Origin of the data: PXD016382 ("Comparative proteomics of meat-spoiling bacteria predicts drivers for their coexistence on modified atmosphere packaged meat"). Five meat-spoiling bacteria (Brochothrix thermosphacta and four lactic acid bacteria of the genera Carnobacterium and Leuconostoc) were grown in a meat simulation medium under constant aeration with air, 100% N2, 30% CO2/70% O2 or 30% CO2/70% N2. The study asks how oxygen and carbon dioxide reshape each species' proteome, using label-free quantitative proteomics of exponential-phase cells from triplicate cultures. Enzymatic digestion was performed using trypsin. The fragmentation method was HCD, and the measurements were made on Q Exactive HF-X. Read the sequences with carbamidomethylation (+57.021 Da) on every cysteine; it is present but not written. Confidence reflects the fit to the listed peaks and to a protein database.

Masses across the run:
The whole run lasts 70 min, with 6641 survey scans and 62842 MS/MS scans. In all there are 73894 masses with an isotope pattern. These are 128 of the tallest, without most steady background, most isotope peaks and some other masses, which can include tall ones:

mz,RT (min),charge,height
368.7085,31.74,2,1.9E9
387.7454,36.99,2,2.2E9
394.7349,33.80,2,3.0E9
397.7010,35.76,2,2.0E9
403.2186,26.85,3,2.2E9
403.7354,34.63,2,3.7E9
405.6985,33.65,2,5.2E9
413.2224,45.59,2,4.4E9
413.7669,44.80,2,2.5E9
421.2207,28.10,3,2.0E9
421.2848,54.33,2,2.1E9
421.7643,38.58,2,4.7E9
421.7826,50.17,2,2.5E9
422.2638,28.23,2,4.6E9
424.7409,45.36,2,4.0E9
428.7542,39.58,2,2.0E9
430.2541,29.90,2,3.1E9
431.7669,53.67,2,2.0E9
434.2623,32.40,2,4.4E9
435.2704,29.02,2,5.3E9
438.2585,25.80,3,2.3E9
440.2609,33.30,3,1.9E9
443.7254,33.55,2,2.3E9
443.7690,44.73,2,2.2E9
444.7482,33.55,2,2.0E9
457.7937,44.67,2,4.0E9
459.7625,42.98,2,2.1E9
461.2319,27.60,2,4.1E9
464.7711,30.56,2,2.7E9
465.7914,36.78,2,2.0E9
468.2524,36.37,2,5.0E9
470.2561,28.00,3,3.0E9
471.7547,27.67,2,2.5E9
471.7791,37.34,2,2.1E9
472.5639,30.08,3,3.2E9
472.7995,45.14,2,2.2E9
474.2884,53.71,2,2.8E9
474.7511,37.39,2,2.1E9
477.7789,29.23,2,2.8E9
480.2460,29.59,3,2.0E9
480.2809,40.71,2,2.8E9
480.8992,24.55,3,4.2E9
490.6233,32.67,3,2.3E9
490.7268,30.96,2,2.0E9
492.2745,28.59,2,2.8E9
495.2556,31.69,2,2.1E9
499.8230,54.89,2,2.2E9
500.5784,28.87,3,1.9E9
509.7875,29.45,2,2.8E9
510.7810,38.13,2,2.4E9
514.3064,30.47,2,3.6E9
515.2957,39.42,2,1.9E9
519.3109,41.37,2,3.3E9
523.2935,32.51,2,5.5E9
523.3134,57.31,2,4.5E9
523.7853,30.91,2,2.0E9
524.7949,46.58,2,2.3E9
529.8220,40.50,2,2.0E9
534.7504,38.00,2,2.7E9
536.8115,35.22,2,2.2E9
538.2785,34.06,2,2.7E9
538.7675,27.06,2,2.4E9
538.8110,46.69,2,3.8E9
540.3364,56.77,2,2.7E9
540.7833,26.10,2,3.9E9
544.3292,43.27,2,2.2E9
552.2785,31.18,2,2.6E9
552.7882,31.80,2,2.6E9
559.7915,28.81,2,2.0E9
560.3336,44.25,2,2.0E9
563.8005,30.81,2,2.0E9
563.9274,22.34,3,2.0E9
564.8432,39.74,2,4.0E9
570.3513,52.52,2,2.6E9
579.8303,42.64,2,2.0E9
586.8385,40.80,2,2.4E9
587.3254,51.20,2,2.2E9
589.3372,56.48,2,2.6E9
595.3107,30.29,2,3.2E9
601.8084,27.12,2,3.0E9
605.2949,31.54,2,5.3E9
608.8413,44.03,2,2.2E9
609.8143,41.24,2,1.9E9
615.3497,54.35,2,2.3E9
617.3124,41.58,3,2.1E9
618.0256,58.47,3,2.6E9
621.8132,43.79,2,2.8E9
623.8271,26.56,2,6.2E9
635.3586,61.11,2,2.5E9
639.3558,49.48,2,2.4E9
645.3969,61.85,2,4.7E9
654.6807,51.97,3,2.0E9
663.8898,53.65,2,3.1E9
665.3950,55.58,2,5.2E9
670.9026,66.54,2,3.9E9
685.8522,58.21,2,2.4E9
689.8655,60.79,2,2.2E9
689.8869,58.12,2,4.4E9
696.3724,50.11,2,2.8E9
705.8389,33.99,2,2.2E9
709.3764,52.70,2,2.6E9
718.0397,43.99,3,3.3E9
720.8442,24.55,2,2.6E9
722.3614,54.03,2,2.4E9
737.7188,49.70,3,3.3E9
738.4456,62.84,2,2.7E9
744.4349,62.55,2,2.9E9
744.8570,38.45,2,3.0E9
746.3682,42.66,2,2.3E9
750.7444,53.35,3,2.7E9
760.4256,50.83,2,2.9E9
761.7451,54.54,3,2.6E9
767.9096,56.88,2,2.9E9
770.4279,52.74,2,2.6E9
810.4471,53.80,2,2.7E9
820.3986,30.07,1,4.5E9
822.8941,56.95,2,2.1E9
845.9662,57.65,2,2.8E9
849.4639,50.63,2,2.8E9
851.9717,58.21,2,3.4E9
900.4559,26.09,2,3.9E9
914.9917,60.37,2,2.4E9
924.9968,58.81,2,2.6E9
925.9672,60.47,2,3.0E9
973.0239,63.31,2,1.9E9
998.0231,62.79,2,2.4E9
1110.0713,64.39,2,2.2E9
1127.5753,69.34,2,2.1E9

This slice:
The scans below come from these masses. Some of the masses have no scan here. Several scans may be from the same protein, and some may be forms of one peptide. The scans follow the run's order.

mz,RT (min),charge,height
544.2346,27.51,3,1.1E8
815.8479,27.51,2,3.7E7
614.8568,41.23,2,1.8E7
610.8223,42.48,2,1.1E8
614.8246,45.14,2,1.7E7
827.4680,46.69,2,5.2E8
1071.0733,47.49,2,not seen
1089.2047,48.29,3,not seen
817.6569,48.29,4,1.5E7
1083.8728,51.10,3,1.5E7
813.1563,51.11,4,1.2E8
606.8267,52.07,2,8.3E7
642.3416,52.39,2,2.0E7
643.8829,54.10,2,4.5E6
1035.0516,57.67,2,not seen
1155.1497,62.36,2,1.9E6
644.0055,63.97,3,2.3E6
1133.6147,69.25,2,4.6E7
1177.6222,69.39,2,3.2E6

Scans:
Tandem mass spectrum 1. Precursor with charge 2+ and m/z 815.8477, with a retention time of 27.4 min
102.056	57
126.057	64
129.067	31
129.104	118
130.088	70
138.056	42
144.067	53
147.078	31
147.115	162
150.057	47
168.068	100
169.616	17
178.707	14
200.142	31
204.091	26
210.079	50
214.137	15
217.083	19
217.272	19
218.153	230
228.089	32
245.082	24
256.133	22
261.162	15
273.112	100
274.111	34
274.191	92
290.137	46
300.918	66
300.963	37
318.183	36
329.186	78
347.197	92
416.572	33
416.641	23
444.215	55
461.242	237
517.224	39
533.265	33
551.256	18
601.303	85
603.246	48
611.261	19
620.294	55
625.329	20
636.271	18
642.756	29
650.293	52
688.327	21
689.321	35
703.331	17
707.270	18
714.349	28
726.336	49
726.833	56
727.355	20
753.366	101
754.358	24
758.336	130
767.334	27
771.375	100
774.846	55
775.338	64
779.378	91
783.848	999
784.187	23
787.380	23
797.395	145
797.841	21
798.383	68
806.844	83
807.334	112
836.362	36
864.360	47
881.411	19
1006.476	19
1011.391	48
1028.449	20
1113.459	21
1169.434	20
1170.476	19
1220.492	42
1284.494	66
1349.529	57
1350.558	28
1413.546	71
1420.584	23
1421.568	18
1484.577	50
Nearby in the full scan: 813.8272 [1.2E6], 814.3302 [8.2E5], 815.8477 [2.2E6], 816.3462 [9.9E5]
Top hit: DTDRDNFM(ox)SADEAK
ID confidence: 0.99
Lower-ranked matches: none in contention
From: ATP-dependent Clp protease proteolytic subunit (clpP, A0AAW9JQK9)
Fragment annotation: 147.115 y1+ | 218.153 y2+ | 347.197 y3+ | 533.265 y5+ | 620.294 y6+ | 767.334 y7+ | 1028.449 y9+ | 650.293 y11++ | 758.336 y13++ | 217.083 b2+ | 603.246 b5+ | 864.360 b7+ | 1011.391 b8+ | 1284.494 b11+ | 642.756 b11++ | 1413.546 b12+ | 707.270 b12++ | 1484.577 b13+ | 129.104 y1-H2O+ | 130.088 y1-NH3+ | 200.142 y2-H2O+ | 329.186 y3-H2O+ | 444.215 y4-H2O+ | 703.331 y7-CH4SO+ | 726.336 y13-CH4SO++ | 1220.492 b11-CH4SO+ | 1420.584 b13-CH4SO+ | 836.362 a7+ | 783.848 precursor-CH4SO++ | 806.844 precursor-H2O++ | 807.334 precursor-NH3++ | 102.056 immonium E | 726.833 y13-CH4SO++ isotope

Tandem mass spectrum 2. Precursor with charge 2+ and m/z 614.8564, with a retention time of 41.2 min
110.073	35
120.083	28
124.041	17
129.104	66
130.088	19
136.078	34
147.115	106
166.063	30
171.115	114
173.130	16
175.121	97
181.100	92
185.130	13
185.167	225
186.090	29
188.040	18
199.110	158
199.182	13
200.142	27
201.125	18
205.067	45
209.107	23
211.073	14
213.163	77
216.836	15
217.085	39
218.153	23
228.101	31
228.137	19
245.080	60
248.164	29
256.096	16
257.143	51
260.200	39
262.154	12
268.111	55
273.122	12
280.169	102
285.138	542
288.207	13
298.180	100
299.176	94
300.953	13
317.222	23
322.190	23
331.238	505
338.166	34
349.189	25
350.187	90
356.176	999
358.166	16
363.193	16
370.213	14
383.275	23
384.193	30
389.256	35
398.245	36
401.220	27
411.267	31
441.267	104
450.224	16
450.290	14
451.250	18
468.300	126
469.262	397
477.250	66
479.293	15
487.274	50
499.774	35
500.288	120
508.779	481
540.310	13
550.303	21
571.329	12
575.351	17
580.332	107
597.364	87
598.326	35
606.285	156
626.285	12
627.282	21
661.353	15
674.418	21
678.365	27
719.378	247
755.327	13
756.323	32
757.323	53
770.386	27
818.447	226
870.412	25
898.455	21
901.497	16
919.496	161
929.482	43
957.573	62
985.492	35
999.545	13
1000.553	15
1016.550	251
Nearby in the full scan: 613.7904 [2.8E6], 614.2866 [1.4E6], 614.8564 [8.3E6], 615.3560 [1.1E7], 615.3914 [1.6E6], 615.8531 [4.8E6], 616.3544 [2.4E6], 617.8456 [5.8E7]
Top hit: LVPTVIEQSSR
ID confidence: 0.99
Lower-ranked matches: none in contention
From: ATP-dependent Clp protease proteolytic subunit (clpP, A0AAW9JQK9)
Fragment annotation: 175.121 y1+ | 262.154 y2+ | 349.189 y3+ | 477.250 y4+ | 719.378 y6+ | 818.447 y7+ | 919.496 y8+ | 1016.550 y9+ | 508.779 y9++ | 213.163 b2+ | 411.267 b4+ | 451.250 y8-H2O++ | 499.774 y9-H2O++ | 185.167 a2+ | 280.169 internal VPT-H2O | 298.180 internal VPT | 540.310 internal PTVIE

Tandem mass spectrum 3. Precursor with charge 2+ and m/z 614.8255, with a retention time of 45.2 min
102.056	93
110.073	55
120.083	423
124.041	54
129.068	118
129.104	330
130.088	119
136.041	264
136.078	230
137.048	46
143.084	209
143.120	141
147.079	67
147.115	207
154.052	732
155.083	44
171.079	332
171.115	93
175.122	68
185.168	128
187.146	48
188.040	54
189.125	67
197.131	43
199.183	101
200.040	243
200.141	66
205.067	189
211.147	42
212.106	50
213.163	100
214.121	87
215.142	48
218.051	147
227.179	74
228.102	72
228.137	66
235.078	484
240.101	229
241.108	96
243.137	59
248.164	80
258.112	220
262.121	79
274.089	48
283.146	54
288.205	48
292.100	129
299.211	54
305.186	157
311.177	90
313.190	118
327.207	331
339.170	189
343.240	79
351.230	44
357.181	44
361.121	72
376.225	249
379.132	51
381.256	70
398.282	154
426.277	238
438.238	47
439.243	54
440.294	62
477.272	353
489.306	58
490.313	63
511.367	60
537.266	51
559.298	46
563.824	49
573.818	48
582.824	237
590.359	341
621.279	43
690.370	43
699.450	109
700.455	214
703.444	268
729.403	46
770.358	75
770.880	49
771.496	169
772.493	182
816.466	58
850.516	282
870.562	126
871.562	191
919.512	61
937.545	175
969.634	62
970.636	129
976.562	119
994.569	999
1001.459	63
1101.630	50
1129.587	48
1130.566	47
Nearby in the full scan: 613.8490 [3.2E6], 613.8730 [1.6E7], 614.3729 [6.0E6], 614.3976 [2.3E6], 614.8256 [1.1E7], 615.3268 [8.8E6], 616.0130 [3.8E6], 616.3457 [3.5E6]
Top hit: SM(ox)GSFLLTAGTK
ID confidence: 0.99
Lower-ranked matches: none in contention
From: ATP-dependent Clp protease proteolytic subunit (clpP, A0AAW9JQK9)
Fragment annotation: 147.115 y1+ | 248.164 y2+ | 305.186 y3+ | 376.225 y4+ | 477.272 y5+ | 590.359 y6+ | 703.444 y7+ | 850.516 y8+ | 937.545 y9+ | 994.569 y10+ | 235.078 b2+ | 292.100 b3+ | 379.132 b4+ | 129.104 y1-H2O+ | 130.088 y1-NH3+ | 976.562 y10-H2O+ | 171.079 b2-CH4SO+ | 228.102 b3-CH4SO+ | 274.089 b3-H2O+ | 361.121 b4-H2O+ | 621.279 b6-H2O+ | 582.824 precursor-CH4SO++ | 120.083 immonium F

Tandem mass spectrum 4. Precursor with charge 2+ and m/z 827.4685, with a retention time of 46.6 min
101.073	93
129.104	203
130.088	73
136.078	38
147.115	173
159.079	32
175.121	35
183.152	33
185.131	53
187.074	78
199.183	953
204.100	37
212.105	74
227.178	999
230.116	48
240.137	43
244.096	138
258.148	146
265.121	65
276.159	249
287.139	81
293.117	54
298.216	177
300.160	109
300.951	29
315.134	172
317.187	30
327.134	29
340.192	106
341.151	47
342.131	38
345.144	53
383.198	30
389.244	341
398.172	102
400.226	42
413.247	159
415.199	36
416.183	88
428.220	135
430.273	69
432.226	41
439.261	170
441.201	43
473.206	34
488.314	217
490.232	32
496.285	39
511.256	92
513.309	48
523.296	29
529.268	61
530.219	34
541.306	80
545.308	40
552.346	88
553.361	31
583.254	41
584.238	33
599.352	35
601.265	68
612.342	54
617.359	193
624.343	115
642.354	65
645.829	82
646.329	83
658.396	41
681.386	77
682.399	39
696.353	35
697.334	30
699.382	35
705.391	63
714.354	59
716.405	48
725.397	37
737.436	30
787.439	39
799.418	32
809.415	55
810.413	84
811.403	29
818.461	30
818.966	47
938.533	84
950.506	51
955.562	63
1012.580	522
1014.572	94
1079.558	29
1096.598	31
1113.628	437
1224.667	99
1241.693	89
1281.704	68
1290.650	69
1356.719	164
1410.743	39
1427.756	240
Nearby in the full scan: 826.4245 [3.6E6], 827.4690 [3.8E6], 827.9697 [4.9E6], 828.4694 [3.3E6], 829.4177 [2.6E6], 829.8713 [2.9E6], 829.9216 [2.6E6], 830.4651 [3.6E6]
Top hit: ILADQTGQPIEVIEK
ID confidence: 0.99
Lower-ranked matches: none in contention
From: ATP-dependent Clp protease proteolytic subunit (clpP, A0AAW9JQK9)
Fragment annotation: 147.115 y1+ | 276.159 y2+ | 389.244 y3+ | 488.314 y4+ | 617.359 y5+ | 955.562 y8+ | 1012.580 y9+ | 1113.628 y10+ | 1241.693 y11+ | 1356.719 y12+ | 1427.756 y13+ | 227.178 b2+ | 298.216 b3+ | 413.247 b4+ | 541.306 b5+ | 642.354 b6+ | 699.382 b7+ | 129.104 y1-H2O+ | 130.088 y1-NH3+ | 258.148 y2-H2O+ | 599.352 y5-H2O+ | 938.533 y8-NH3+ | 1096.598 y10-NH3+ | 1224.667 y11-NH3+ | 612.342 y11-H2O++ | 523.296 b5-H2O+ | 624.343 b6-H2O+ | 810.413 b8-NH3+ | 199.183 a2+ | 513.309 a5+ | 818.461 precursor-H2O++ | 159.079 internal TG | 185.131 internal LA | 187.074 internal AD | 212.105 internal QT-H2O | 230.116 internal QT | 244.096 internal DQ | 287.139 internal QTG | 300.160 internal LAD | 315.134 internal ADQ | 327.134 internal DQT-H2O | 340.192 internal PIE | 345.144 internal DQT | 415.199 internal QTGQ | 416.183 internal ADQT | 428.220 internal LADQ | 439.261 internal PIEV | 552.346 internal PIEVI | 681.386 internal PIEVIE | 101.073 immonium Q | 818.966 precursor-H2O++ isotope

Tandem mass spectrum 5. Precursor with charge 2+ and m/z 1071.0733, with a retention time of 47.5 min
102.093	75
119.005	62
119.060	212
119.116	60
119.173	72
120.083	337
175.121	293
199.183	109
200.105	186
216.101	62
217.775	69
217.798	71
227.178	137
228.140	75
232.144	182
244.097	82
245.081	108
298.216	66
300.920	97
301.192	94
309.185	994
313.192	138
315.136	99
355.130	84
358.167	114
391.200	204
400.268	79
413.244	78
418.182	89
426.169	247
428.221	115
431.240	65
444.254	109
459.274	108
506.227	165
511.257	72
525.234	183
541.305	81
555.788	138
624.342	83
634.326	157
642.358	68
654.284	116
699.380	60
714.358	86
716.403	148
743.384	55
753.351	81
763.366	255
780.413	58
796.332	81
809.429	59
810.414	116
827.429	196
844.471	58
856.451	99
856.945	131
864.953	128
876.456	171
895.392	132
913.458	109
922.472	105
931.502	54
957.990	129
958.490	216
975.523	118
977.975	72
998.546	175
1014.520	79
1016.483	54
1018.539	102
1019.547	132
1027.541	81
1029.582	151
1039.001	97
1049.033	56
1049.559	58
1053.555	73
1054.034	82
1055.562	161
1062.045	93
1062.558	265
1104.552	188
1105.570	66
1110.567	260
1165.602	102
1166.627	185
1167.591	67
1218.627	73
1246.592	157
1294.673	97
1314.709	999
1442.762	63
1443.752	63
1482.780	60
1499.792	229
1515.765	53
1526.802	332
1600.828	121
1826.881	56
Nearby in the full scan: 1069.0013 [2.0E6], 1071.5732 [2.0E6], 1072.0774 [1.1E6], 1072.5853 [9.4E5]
Against scan 4, the neutral mass is about 487.21 Da heavier. The peaks in common include that scan's b2+, b3+, b4+, b5+, b6+ and b7+. Moved by the same mass: scan 4's y1+ to 634.326 (y5+ here), y2+ to 763.366 (y6+ here), y3+ to 876.456 (y7+ here), y4+ to 975.523 (y8+ here), y5+ to 1104.552 (y9+ here).
Top hit: ILADQTGQPIEVIEKDTDR
ID confidence: 0.99
Lower-ranked matches: none in contention
From: ATP-dependent Clp protease proteolytic subunit (clpP, A0AAW9JQK9)
Fragment annotation: 175.121 y1+ | 391.200 y3+ | 506.227 y4+ | 634.326 y5+ | 763.366 y6+ | 876.456 y7+ | 975.523 y8+ | 1104.552 y9+ | 1314.709 y11+ | 1442.762 y12+ | 1499.792 y13+ | 1600.828 y14+ | 864.953 y15++ | 922.472 y16++ | 957.990 y17++ | 1014.520 y18++ | 227.178 b2+ | 298.216 b3+ | 413.244 b4+ | 541.305 b5+ | 642.358 b6+ | 699.380 b7+ | 827.429 b8+ | 1166.627 b11+ | 958.490 y8-NH3+ | 1482.780 y13-NH3+ | 856.451 y15-NH3++ | 1826.881 y16-NH3+ | 913.458 y16-H2O++ | 624.342 b6-H2O+ | 809.429 b8-H2O+ | 810.414 b8-NH3+ | 1019.547 b10-H2O+ | 199.183 a2+ | 1062.558 precursor-NH3++ | 216.101 internal DQ-CO | 244.097 internal DQ | 315.136 internal ADQ | 428.221 internal LADQ

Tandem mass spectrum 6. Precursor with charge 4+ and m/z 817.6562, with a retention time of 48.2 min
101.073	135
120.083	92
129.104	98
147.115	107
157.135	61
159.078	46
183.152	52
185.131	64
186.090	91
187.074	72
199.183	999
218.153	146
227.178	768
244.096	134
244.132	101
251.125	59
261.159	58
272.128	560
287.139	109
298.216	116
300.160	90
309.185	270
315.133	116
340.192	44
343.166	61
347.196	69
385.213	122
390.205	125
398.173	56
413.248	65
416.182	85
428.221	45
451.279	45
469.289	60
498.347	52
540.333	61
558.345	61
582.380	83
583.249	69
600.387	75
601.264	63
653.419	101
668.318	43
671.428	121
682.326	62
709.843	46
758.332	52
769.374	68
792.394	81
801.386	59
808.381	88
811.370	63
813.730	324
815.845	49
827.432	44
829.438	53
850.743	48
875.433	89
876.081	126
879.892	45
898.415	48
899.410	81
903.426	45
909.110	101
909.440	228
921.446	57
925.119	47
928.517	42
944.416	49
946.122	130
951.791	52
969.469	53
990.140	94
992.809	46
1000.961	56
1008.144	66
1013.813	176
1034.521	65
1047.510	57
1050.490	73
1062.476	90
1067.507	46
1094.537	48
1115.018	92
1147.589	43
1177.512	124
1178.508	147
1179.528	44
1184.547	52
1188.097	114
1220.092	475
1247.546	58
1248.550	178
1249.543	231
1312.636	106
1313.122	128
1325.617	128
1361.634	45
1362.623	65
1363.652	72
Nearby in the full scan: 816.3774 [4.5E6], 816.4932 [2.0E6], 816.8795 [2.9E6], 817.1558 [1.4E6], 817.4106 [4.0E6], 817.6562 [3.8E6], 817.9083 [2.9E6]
Top hit: ILADQTGQPIEVIEKDTDRDNFM(ox)SADEAK at M+2
ID confidence: 0.95
Lower-ranked matches: none in contention
From: ATP-dependent Clp protease proteolytic subunit (clpP, A0AAW9JQK9)
Fragment annotation: 147.115 y1+ | 218.153 y2+ | 347.196 y3+ | 758.332 y13++ | 815.845 y14++ | 879.892 y15++ | 944.416 y16++ | 1000.961 y17++ | 1050.490 y18++ | 1115.018 y19++ | 1220.092 y21++ | 813.730 y21+++ | 1312.636 y23++ | 909.110 y24+++ | 951.791 y25+++ | 990.140 y26+++ | 1013.813 y27+++ | 227.178 b2+ | 298.216 b3+ | 413.248 b4+ | 827.432 b8+ | 129.104 y1-H2O+ | 199.183 a2+ | 287.139 internal QTG | 300.160 internal LAD | 315.133 internal ADQ | 340.192 internal PIE | 416.182 internal ADQT | 428.221 internal LADQ | 101.073 immonium Q | 120.083 immonium F | 909.440 y24+++ isotope

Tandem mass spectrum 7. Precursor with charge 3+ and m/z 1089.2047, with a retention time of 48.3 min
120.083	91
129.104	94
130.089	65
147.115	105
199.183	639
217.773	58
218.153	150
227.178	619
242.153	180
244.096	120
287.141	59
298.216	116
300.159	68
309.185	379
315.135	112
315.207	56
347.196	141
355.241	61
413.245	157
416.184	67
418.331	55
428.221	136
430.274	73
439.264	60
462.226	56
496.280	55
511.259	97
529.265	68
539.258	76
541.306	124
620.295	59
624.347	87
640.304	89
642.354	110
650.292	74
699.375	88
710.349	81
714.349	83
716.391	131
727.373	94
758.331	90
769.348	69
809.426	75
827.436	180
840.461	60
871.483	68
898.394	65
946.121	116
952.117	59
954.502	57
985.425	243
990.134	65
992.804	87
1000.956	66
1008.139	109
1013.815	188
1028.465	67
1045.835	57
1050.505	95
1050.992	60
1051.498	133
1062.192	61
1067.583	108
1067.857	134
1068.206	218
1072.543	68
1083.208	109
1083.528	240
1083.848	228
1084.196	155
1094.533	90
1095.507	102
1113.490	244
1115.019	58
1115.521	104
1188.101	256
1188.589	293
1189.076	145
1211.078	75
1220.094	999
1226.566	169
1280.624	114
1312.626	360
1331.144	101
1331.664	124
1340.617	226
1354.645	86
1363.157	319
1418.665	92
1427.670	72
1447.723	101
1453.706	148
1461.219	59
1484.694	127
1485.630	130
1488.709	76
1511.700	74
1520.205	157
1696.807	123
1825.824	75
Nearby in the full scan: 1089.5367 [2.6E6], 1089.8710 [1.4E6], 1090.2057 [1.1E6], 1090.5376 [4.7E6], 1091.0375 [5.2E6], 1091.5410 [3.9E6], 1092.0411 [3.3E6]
Against scan 1, the neutral mass is about 1634.91 Da heavier. The peaks in common include scan 1's y1+, y2+, y3+, y6+, y11++ and y13++.
Top hit: ILADQTGQPIEVIEKDTDRDNFM(ox)SADEAK
ID confidence: 0.99
Lower-ranked matches: none in contention
From: ATP-dependent Clp protease proteolytic subunit (clpP, A0AAW9JQK9)
Fragment annotation: 147.115 y1+ | 218.153 y2+ | 347.196 y3+ | 462.226 y4+ | 620.295 y6+ | 650.292 y11++ | 758.331 y13++ | 1000.956 y17++ | 1115.019 y19++ | 1220.094 y21++ | 1312.626 y23++ | 1363.157 y24++ | 1484.694 y26++ | 990.134 y26+++ | 1520.205 y27++ | 1013.815 y27+++ | 227.178 b2+ | 298.216 b3+ | 413.245 b4+ | 541.306 b5+ | 642.354 b6+ | 699.375 b7+ | 827.436 b8+ | 129.104 y1-H2O+ | 130.089 y1-NH3+ | 1211.078 y21-H2O++ | 1280.624 y23-CH4SO++ | 1331.144 y24-CH4SO++ | 1354.645 y24-NH3++ | 1418.665 y25-NH3++ | 1511.700 y27-NH3++ | 624.347 b6-H2O+ | 809.426 b8-H2O+ | 199.183 a2+ | 1083.208 precursor-H2O+++ | 1083.528 precursor-NH3+++ | 244.096 internal DQ | 287.141 internal QTG | 300.159 internal LAD | 315.135 internal ADQ | 416.184 internal ADQT | 428.221 internal LADQ | 120.083 immonium F | 1115.521 y19++ isotope

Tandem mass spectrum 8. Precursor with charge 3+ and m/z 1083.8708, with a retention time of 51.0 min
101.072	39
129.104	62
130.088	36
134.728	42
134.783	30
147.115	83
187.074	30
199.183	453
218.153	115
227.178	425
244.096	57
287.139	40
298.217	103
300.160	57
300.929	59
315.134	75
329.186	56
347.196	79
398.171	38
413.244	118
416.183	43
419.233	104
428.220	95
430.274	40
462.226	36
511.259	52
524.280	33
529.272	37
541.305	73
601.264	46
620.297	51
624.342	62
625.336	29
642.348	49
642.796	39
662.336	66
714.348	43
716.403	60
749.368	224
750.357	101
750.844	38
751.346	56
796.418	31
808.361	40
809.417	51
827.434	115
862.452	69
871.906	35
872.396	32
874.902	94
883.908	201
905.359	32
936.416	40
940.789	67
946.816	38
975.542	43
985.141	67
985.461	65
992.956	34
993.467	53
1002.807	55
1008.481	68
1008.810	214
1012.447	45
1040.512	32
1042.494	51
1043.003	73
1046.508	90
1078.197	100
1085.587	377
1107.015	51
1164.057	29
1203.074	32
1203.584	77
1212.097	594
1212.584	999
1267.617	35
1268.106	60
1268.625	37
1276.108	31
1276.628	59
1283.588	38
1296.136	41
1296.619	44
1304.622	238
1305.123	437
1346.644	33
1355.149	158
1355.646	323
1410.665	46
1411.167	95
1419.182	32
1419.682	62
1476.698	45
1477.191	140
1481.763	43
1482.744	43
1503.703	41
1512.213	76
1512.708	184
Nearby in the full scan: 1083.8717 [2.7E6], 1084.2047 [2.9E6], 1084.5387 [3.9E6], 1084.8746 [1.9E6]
Relative to scan 7, this peptide measures about 16.00 Da lighter. Recurring here: scan 7's b5+, b6+, b8+, y1+, y2+, y3+, y4+ and y6+. Shifted by that mass, divided by the ion's charge: that scan's y17++ to 992.956, y19++ to 1107.015, y21++ to 1212.097, y23++ to 1304.622, y24++ to 1355.149.
Top hit: ILADQTGQPIEVIEKDTDRDNFMSADEAK
ID confidence: 0.99
Lower-ranked matches: none in contention
From: ATP-dependent Clp protease proteolytic subunit (clpP, A0AAW9JQK9)
Fragment annotation: 147.115 y1+ | 218.153 y2+ | 347.196 y3+ | 462.226 y4+ | 620.297 y6+ | 751.346 y7+ | 1012.447 y9+ | 1283.588 y11+ | 871.906 y15++ | 936.416 y16++ | 992.956 y17++ | 1042.494 y18++ | 1107.015 y19++ | 1212.097 y21++ | 1276.108 y22++ | 1304.622 y23++ | 1355.149 y24++ | 1419.182 y25++ | 1476.698 y26++ | 1512.213 y27++ | 1008.481 y27+++ | 227.178 b2+ | 298.217 b3+ | 413.244 b4+ | 541.305 b5+ | 642.348 b6+ | 827.434 b8+ | 129.104 y1-H2O+ | 130.088 y1-NH3+ | 329.186 y3-H2O+ | 1203.074 y21-H2O++ | 1203.584 y21-NH3++ | 1267.617 y22-NH3++ | 1346.644 y24-NH3++ | 1410.665 y25-NH3++ | 1503.703 y27-NH3++ | 524.280 b5-NH3+ | 624.342 b6-H2O+ | 625.336 b6-NH3+ | 809.417 b8-H2O+ | 199.183 a2+ | 1078.197 precursor-NH3+++ | 287.139 internal QTG | 300.160 internal LAD | 315.134 internal ADQ | 416.183 internal ADQT | 428.220 internal LADQ | 101.072 immonium Q | 1008.810 y27+++ isotope | 1043.003 y18++ isotope | 1305.123 y23++ isotope | 1355.646 y24++ isotope | 1411.167 y25-NH3++ isotope | 1419.682 y25++ isotope | 1477.191 y26++ isotope | 1512.708 y27++ isotope

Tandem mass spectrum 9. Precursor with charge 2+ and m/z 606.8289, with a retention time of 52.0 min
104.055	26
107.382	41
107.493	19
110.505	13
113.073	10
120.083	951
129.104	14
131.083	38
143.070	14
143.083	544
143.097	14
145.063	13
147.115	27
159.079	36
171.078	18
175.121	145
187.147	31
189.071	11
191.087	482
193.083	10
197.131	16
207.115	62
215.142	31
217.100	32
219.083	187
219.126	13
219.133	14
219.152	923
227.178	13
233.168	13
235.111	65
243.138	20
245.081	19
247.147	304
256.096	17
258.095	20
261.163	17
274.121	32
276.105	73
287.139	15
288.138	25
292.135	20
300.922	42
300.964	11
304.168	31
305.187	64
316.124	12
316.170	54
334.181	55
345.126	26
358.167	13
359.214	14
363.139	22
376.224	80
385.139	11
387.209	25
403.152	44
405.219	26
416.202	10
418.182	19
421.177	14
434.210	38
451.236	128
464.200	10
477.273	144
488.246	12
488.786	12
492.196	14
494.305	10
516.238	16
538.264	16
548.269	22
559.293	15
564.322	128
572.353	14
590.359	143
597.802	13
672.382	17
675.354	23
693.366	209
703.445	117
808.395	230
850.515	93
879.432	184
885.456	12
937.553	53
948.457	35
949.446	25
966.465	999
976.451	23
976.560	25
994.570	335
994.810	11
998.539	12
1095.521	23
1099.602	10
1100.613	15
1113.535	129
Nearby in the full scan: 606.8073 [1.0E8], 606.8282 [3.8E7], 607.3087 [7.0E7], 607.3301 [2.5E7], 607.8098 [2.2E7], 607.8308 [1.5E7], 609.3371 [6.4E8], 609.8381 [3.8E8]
Relative to scan 3, the neutral mass is about 15.99 Da lighter. Shared peaks include that scan's y3+, y4+, y5+, y6+, y7+, y8+, y9+ and y10+. Shifted by that mass: scan 3's b2+ to 219.083, b3+ to 276.105, b4+ to 363.139.
Top hit: SMGSFLLTAGTK
ID confidence: 0.99
Lower-ranked matches: none in contention
From: ATP-dependent Clp protease proteolytic subunit (clpP, A0AAW9JQK9)
Fragment annotation: 147.115 y1+ | 305.187 y3+ | 376.224 y4+ | 477.273 y5+ | 590.359 y6+ | 703.445 y7+ | 850.515 y8+ | 937.553 y9+ | 994.570 y10+ | 219.083 b2+ | 276.105 b3+ | 363.139 b4+ | 129.104 y1-H2O+ | 572.353 y6-H2O+ | 976.560 y10-H2O+ | 488.786 y10-H2O++ | 258.095 b3-H2O+ | 345.126 b4-H2O+ | 492.196 b5-H2O+ | 191.087 a2+ | 274.121 internal GSF-H2O | 292.135 internal GSF | 405.219 internal GSFL | 104.055 immonium M | 120.083 immonium F

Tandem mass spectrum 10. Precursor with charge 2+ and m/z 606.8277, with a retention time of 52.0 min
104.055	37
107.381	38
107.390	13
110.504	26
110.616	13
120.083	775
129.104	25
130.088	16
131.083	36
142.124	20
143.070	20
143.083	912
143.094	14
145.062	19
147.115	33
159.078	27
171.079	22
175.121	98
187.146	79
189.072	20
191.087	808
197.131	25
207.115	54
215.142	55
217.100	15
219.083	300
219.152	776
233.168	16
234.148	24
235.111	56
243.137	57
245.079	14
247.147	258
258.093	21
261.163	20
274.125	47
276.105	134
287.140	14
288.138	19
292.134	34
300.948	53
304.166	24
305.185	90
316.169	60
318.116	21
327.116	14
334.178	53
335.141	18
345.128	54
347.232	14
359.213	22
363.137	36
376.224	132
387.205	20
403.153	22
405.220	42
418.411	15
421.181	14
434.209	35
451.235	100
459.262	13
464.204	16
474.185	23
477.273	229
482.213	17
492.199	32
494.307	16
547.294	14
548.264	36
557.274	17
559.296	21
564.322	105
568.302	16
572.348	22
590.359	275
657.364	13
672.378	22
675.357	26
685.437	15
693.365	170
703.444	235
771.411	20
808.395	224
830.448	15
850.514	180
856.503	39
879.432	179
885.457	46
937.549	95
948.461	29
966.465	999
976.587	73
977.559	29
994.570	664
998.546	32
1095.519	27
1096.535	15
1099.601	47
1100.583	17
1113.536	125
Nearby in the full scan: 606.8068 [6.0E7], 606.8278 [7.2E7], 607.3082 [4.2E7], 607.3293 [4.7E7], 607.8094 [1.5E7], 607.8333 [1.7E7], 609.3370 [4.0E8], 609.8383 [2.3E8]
Same precursor as scan 9 and at about the same time. Recurring here: that scan's y3+, y4+, y5+, y6+, y7+, y8+, y9+ and y10+.
Top hit: SMGSFLLTAGTK
ID confidence: 0.99
Lower-ranked matches: none in contention
From: ATP-dependent Clp protease proteolytic subunit (clpP, A0AAW9JQK9)
Fragment annotation: 147.115 y1+ | 305.185 y3+ | 376.224 y4+ | 477.273 y5+ | 590.359 y6+ | 703.444 y7+ | 850.514 y8+ | 937.549 y9+ | 994.570 y10+ | 219.083 b2+ | 276.105 b3+ | 363.137 b4+ | 129.104 y1-H2O+ | 130.088 y1-NH3+ | 459.262 y5-H2O+ | 572.348 y6-H2O+ | 685.437 y7-H2O+ | 258.093 b3-H2O+ | 345.128 b4-H2O+ | 492.199 b5-H2O+ | 191.087 a2+ | 335.141 a4+ | 131.083 internal GT-CO | 145.062 internal GS | 159.078 internal GT | 187.146 internal LT-CO | 189.072 internal MG | 197.131 internal LT-H2O | 207.115 internal SF-CO | 215.142 internal LT | 217.100 internal SF-H2O | 233.168 internal FL-CO | 235.111 internal SF | 261.163 internal FL | 292.134 internal GSF | 405.220 internal GSFL | 104.055 immonium M | 120.083 immonium F

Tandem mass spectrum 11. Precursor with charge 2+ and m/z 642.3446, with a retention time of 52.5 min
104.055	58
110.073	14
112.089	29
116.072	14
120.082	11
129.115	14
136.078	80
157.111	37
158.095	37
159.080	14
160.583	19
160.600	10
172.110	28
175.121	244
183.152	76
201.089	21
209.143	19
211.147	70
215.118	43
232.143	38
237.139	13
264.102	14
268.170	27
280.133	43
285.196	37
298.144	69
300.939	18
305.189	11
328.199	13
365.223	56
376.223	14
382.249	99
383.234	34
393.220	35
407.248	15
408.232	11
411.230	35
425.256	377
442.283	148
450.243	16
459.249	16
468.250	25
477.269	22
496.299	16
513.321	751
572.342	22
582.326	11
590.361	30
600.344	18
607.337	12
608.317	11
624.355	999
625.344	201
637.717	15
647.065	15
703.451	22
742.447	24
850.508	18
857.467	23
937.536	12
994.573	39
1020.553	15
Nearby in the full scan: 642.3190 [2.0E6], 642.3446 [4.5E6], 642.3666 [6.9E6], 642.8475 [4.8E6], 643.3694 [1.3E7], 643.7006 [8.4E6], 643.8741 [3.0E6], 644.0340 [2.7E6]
Against scan 9, this peptide measures about 71.03 Da heavier. The peaks in common include that scan's y3+, y4+, y5+, y6+, y7+, y8+, y9+ and y10+.
Top hit: ASMGSFLLTAGTK
ID confidence: 0.85
Lower-ranked matches: other 0.15
From: ATP-dependent Clp protease proteolytic subunit (clpP, A0AAW9JQK9)
Fragment annotation: 305.189 y3+ | 376.223 y4+ | 477.269 y5+ | 590.361 y6+ | 703.451 y7+ | 850.508 y8+ | 937.536 y9+ | 994.573 y10+ | 159.080 b2+ | 459.249 y5-H2O+ | 572.342 y6-H2O+ | 104.055 immonium M | 120.082 immonium F

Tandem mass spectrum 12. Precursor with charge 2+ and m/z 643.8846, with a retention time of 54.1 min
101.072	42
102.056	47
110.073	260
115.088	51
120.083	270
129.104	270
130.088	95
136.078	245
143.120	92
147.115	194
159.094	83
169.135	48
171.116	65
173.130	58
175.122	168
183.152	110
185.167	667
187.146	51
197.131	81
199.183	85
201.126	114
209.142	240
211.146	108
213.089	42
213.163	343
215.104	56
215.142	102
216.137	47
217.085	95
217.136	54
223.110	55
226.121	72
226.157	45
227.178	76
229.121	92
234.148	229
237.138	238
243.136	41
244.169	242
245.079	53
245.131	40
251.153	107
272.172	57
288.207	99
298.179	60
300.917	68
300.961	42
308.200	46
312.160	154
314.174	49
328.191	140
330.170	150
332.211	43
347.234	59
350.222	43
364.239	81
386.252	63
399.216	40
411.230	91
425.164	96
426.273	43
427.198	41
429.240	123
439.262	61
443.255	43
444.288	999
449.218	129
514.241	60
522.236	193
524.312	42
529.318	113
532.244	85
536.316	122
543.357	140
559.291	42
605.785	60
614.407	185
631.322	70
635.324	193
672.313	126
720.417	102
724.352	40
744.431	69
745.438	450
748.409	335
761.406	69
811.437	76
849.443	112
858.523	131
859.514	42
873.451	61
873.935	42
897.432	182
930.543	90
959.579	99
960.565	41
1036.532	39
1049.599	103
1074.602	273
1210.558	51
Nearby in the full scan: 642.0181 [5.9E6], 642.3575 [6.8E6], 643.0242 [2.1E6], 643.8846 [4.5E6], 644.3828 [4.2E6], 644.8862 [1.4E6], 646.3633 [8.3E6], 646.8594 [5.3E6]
Top hit: VLDTLMAVPISK
ID confidence: 0.99
Lower-ranked matches: none in contention
From: YfhO family protein (RAK27_06295, A0AAW9K4G4)
Fragment annotation: 147.115 y1+ | 234.148 y2+ | 347.234 y3+ | 444.288 y4+ | 543.357 y5+ | 745.438 y7+ | 858.523 y8+ | 959.579 y9+ | 1074.602 y10+ | 213.163 b2+ | 328.191 b3+ | 429.240 b4+ | 129.104 y1-H2O+ | 130.088 y1-NH3+ | 216.137 y2-H2O+ | 426.273 y4-H2O+ | 411.230 b4-H2O+ | 524.312 b5-H2O+ | 185.167 a2+ | 298.179 internal PIS | 312.160 internal LDT-H2O | 330.170 internal LDT | 443.255 internal LDTL

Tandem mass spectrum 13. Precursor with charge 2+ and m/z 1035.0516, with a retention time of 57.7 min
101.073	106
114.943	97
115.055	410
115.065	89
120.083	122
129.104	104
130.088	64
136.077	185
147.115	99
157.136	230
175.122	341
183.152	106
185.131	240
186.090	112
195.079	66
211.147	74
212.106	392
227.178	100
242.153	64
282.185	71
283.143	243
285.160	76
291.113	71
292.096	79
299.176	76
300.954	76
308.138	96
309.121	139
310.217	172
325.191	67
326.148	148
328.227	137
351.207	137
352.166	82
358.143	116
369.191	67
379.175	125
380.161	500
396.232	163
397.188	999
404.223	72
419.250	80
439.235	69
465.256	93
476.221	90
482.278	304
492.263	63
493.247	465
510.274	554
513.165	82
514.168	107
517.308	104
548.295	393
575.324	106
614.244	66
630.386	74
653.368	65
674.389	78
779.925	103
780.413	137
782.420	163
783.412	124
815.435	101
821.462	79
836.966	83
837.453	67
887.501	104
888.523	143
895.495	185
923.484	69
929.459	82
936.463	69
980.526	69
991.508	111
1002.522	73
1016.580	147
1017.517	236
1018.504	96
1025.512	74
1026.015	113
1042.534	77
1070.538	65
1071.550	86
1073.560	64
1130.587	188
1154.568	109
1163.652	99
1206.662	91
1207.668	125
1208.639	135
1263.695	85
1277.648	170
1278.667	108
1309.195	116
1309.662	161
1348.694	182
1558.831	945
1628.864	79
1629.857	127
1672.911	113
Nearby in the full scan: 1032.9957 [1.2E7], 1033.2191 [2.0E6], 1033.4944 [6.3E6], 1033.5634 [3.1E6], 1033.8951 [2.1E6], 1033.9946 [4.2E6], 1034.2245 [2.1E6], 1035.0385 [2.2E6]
Top hit: NPNALPIAFGADEQLLQEK at M+1
ID confidence: 0.99
Lower-ranked matches: none in contention
From: YfhO family protein (RAK27_06295, A0AAW9K4G4)
Fragment annotation: 147.115 y1+ | 404.223 y3+ | 517.308 y4+ | 630.386 y5+ | 887.501 y7+ | 1002.522 y8+ | 1073.560 y9+ | 1130.587 y10+ | 1277.648 y11+ | 1348.694 y12+ | 1558.831 y14+ | 779.925 y14++ | 212.106 b2+ | 326.148 b3+ | 397.188 b4+ | 510.274 b5+ | 129.104 y1-H2O+ | 130.088 y1-NH3+ | 195.079 b2-NH3+ | 308.138 b3-H2O+ | 309.121 b3-NH3+ | 379.175 b4-H2O+ | 380.161 b4-NH3+ | 492.263 b5-H2O+ | 493.247 b5-NH3+ | 369.191 a4+ | 482.278 a5+ | 282.185 internal ALP | 283.143 internal PNA | 299.176 internal NAL | 396.232 internal PNAL | 101.073 immonium Q | 120.083 immonium F

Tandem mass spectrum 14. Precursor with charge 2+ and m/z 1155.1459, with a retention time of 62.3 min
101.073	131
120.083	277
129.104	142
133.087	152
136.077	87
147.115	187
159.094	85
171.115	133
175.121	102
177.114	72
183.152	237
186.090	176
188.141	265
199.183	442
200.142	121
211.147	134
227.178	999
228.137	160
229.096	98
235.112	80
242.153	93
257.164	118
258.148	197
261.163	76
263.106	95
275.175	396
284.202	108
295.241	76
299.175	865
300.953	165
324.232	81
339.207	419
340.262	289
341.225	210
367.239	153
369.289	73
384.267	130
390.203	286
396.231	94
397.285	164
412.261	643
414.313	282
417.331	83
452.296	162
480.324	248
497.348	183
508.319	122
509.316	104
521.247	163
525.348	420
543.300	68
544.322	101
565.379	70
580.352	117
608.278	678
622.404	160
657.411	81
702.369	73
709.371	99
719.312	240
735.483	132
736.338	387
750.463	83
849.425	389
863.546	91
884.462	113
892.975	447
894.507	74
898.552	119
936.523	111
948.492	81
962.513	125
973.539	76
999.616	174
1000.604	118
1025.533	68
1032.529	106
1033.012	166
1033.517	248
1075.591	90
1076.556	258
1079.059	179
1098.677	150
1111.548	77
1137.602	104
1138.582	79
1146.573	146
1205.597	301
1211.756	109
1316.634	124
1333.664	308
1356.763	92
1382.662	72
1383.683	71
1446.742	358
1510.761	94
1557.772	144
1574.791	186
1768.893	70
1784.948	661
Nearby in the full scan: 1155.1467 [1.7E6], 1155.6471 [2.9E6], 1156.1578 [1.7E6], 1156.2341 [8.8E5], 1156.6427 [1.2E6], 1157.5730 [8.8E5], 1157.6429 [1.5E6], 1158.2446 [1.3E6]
Top hit: LLIGQPIQLQENLLQSMDQK
ID confidence: 0.99
Lower-ranked matches: none in contention
From: YfhO family protein (RAK27_06295, A0AAW9K4G4)
Fragment annotation: 147.115 y1+ | 275.175 y2+ | 390.203 y3+ | 521.247 y4+ | 608.278 y5+ | 736.338 y6+ | 849.425 y7+ | 962.513 y8+ | 1076.556 y9+ | 1205.597 y10+ | 1333.664 y11+ | 1446.742 y12+ | 1574.791 y13+ | 1784.948 y15+ | 892.975 y15++ | 227.178 b2+ | 340.262 b3+ | 397.285 b4+ | 525.348 b5+ | 622.404 b6+ | 735.483 b7+ | 863.546 b8+ | 129.104 y1-H2O+ | 257.164 y2-H2O+ | 258.148 y2-NH3+ | 719.312 y6-NH3+ | 1316.634 y11-NH3+ | 1557.772 y13-NH3+ | 884.462 y15-NH3++ | 948.492 y16-NH3++ | 508.319 b5-NH3+ | 199.183 a2+ | 369.289 a4+ | 497.348 a5+ | 171.115 internal IG | 183.152 internal PI-CO | 186.090 internal GQ | 200.142 internal NL-CO | 211.147 internal PI | 228.137 internal NL | 242.153 internal IQ | 284.202 internal LIG | 299.175 internal IGQ | 339.207 internal QPI | 341.225 internal NLL | 396.231 internal IGQP | 412.261 internal LIGQ | 452.296 internal PIQL | 580.352 internal PIQLQ | 101.073 immonium Q

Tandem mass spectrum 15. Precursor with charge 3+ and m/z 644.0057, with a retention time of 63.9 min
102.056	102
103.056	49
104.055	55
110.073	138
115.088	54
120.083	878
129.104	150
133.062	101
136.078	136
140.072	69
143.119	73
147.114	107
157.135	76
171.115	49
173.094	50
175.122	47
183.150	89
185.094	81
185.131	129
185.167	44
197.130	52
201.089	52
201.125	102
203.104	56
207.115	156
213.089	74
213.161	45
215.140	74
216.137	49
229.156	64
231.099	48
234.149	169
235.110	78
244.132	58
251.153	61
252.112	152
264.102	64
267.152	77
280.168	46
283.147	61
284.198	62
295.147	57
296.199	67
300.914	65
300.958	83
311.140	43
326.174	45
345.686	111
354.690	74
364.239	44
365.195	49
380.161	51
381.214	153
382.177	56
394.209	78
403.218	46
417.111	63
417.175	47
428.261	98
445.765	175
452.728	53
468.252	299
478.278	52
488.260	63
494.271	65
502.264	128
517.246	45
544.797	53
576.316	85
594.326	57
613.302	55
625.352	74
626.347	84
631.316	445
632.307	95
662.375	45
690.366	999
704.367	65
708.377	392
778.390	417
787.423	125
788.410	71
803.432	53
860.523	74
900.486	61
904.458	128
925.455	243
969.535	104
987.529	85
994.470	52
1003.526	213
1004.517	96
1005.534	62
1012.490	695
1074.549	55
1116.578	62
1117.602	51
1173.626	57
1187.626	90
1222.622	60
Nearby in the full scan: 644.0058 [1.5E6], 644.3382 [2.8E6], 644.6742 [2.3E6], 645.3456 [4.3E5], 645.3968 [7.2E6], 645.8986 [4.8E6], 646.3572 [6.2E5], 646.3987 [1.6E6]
Top hit: ETLLHNPLSFFYSFSK
ID confidence: 0.99
Lower-ranked matches: none in contention
From: YfhO family protein (RAK27_06295, A0AAW9K4G4)
Fragment annotation: 147.114 y1+ | 234.149 y2+ | 381.214 y3+ | 468.252 y4+ | 631.316 y5+ | 778.390 y6+ | 925.455 y7+ | 1012.490 y8+ | 1222.622 y10+ | 231.099 b2+ | 594.326 b5+ | 708.377 b6+ | 354.690 b6++ | 403.218 b7++ | 1005.534 b9+ | 129.104 y1-H2O+ | 216.137 y2-H2O+ | 613.302 y5-H2O+ | 994.470 y8-H2O+ | 213.089 b2-H2O+ | 326.174 b3-H2O+ | 576.316 b5-H2O+ | 690.366 b6-H2O+ | 345.686 b6-H2O++ | 787.423 b7-H2O+ | 788.410 b7-NH3+ | 394.209 b7-H2O++ | 900.486 b8-H2O+ | 987.529 b9-H2O+ | 494.271 b9-H2O++ | 102.056 a1+ | 203.104 a2+ | 197.130 internal TL-H2O | 201.125 internal LS | 207.115 internal SF-CO | 215.140 internal TL | 235.110 internal SF | 251.153 internal LH | 252.112 internal HN | 267.152 internal FF-CO | 283.147 internal FY-CO | 295.147 internal FF | 311.140 internal FY | 364.239 internal LLH | 365.195 internal LHN | 382.177 internal SFF | 110.073 immonium H | 120.083 immonium F | 136.078 immonium Y

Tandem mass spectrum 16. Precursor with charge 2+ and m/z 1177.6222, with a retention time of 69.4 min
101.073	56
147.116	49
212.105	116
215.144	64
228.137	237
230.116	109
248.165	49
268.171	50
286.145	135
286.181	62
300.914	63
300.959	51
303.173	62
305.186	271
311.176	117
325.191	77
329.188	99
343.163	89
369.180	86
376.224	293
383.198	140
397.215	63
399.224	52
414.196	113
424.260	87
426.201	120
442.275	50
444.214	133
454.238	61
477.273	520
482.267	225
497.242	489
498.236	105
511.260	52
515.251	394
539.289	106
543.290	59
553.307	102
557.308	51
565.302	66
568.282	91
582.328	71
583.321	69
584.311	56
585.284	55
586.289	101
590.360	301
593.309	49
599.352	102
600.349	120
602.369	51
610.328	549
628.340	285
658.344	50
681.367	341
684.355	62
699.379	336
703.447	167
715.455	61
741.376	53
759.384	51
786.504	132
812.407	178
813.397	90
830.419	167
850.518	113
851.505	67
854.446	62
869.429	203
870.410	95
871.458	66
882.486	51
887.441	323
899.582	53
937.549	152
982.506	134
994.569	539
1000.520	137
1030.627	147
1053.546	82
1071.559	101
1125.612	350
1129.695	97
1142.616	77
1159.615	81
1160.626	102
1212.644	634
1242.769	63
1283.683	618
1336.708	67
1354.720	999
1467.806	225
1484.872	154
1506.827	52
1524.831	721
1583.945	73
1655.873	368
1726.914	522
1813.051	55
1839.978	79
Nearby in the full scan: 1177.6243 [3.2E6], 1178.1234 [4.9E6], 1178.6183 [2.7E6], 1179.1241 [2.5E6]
Compared with scan 11, the neutral mass is about 1070.56 Da heavier. The peaks in common include scan 11's y3+, y4+, y5+, y6+, y7+, y8+, y9+ and y10+.
Top hit: ADVQTIAMGIAASMGSFLLTAGTK
ID confidence: 0.99
Lower-ranked matches: none in contention
From: ATP-dependent Clp protease proteolytic subunit (clpP, A0AAW9JQK9)
Fragment annotation: 147.116 y1+ | 248.165 y2+ | 305.186 y3+ | 376.224 y4+ | 477.273 y5+ | 590.360 y6+ | 703.447 y7+ | 850.518 y8+ | 937.549 y9+ | 994.569 y10+ | 1125.612 y11+ | 1212.644 y12+ | 1283.683 y13+ | 1354.720 y14+ | 1467.806 y15+ | 1524.831 y16+ | 1655.873 y17+ | 1726.914 y18+ | 286.145 b3+ | 515.251 b5+ | 628.340 b6+ | 699.379 b7+ | 830.419 b8+ | 887.441 b9+ | 1000.520 b10+ | 1071.559 b11+ | 1336.708 y14-H2O+ | 1506.827 y16-H2O+ | 497.242 b5-H2O+ | 610.328 b6-H2O+ | 681.367 b7-H2O+ | 812.407 b8-H2O+ | 813.397 b8-NH3+ | 869.429 b9-H2O+ | 870.410 b9-NH3+ | 1053.546 b11-H2O+ | 212.105 internal QT-H2O | 215.144 internal TI | 228.137 internal VQ | 230.116 internal QT | 268.171 internal TIA-H2O | 286.181 internal TIA | 311.176 internal VQT-H2O | 329.188 internal VQT | 343.163 internal DVQ | 442.275 internal VQTI | 444.214 internal DVQT | 101.073 immonium Q

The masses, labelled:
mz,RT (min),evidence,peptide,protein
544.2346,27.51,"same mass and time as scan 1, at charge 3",DTDRDNFM(ox)SADEAK,clpP
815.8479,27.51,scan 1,DTDRDNFM(ox)SADEAK,clpP
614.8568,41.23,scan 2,LVPTVIEQSSR,clpP
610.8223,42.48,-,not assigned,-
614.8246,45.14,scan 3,SM(ox)GSFLLTAGTK,clpP
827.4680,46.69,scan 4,ILADQTGQPIEVIEK,clpP
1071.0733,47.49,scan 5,ILADQTGQPIEVIEKDTDR,clpP
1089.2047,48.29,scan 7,ILADQTGQPIEVIEKDTDRDNFM(ox)SADEAK,clpP
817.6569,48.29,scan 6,ILADQTGQPIEVIEKDTDRDNFM(ox)SADEAK at M+2,clpP
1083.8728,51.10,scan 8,ILADQTGQPIEVIEKDTDRDNFMSADEAK,clpP
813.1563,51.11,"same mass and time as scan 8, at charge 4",ILADQTGQPIEVIEKDTDRDNFMSADEAK,clpP
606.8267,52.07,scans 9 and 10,SMGSFLLTAGTK,clpP
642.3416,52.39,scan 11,ASMGSFLLTAGTK,clpP
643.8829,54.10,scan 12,VLDTLMAVPISK,YfhO family protein (A0AAW9K4G4)
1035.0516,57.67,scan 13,NPNALPIAFGADEQLLQEK at M+1,YfhO family protein (A0AAW9K4G4)
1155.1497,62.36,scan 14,LLIGQPIQLQENLLQSMDQK,YfhO family protein (A0AAW9K4G4)
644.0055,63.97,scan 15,ETLLHNPLSFFYSFSK,YfhO family protein (A0AAW9K4G4)
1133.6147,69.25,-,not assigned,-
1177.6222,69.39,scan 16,ADVQTIAMGIAASMGSFLLTAGTK,clpP

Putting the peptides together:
- Scans 1, 2, 3, 4, 5, 6, 7, 8, 9, 10, 11 and 16: 8 peptides of ATP-dependent Clp protease proteolytic subunit (clpP, A0AAW9JQK9). These scans cover residues 3-13, 86-109 and 153-181 of its 198 residues.
- Scans 12, 13, 14 and 15: 4 peptides of YfhO family protein (RAK27_06295, A0AAW9K4G4). These scans cover residues 64-79, 648-686 and 870-881 of its 934 residues.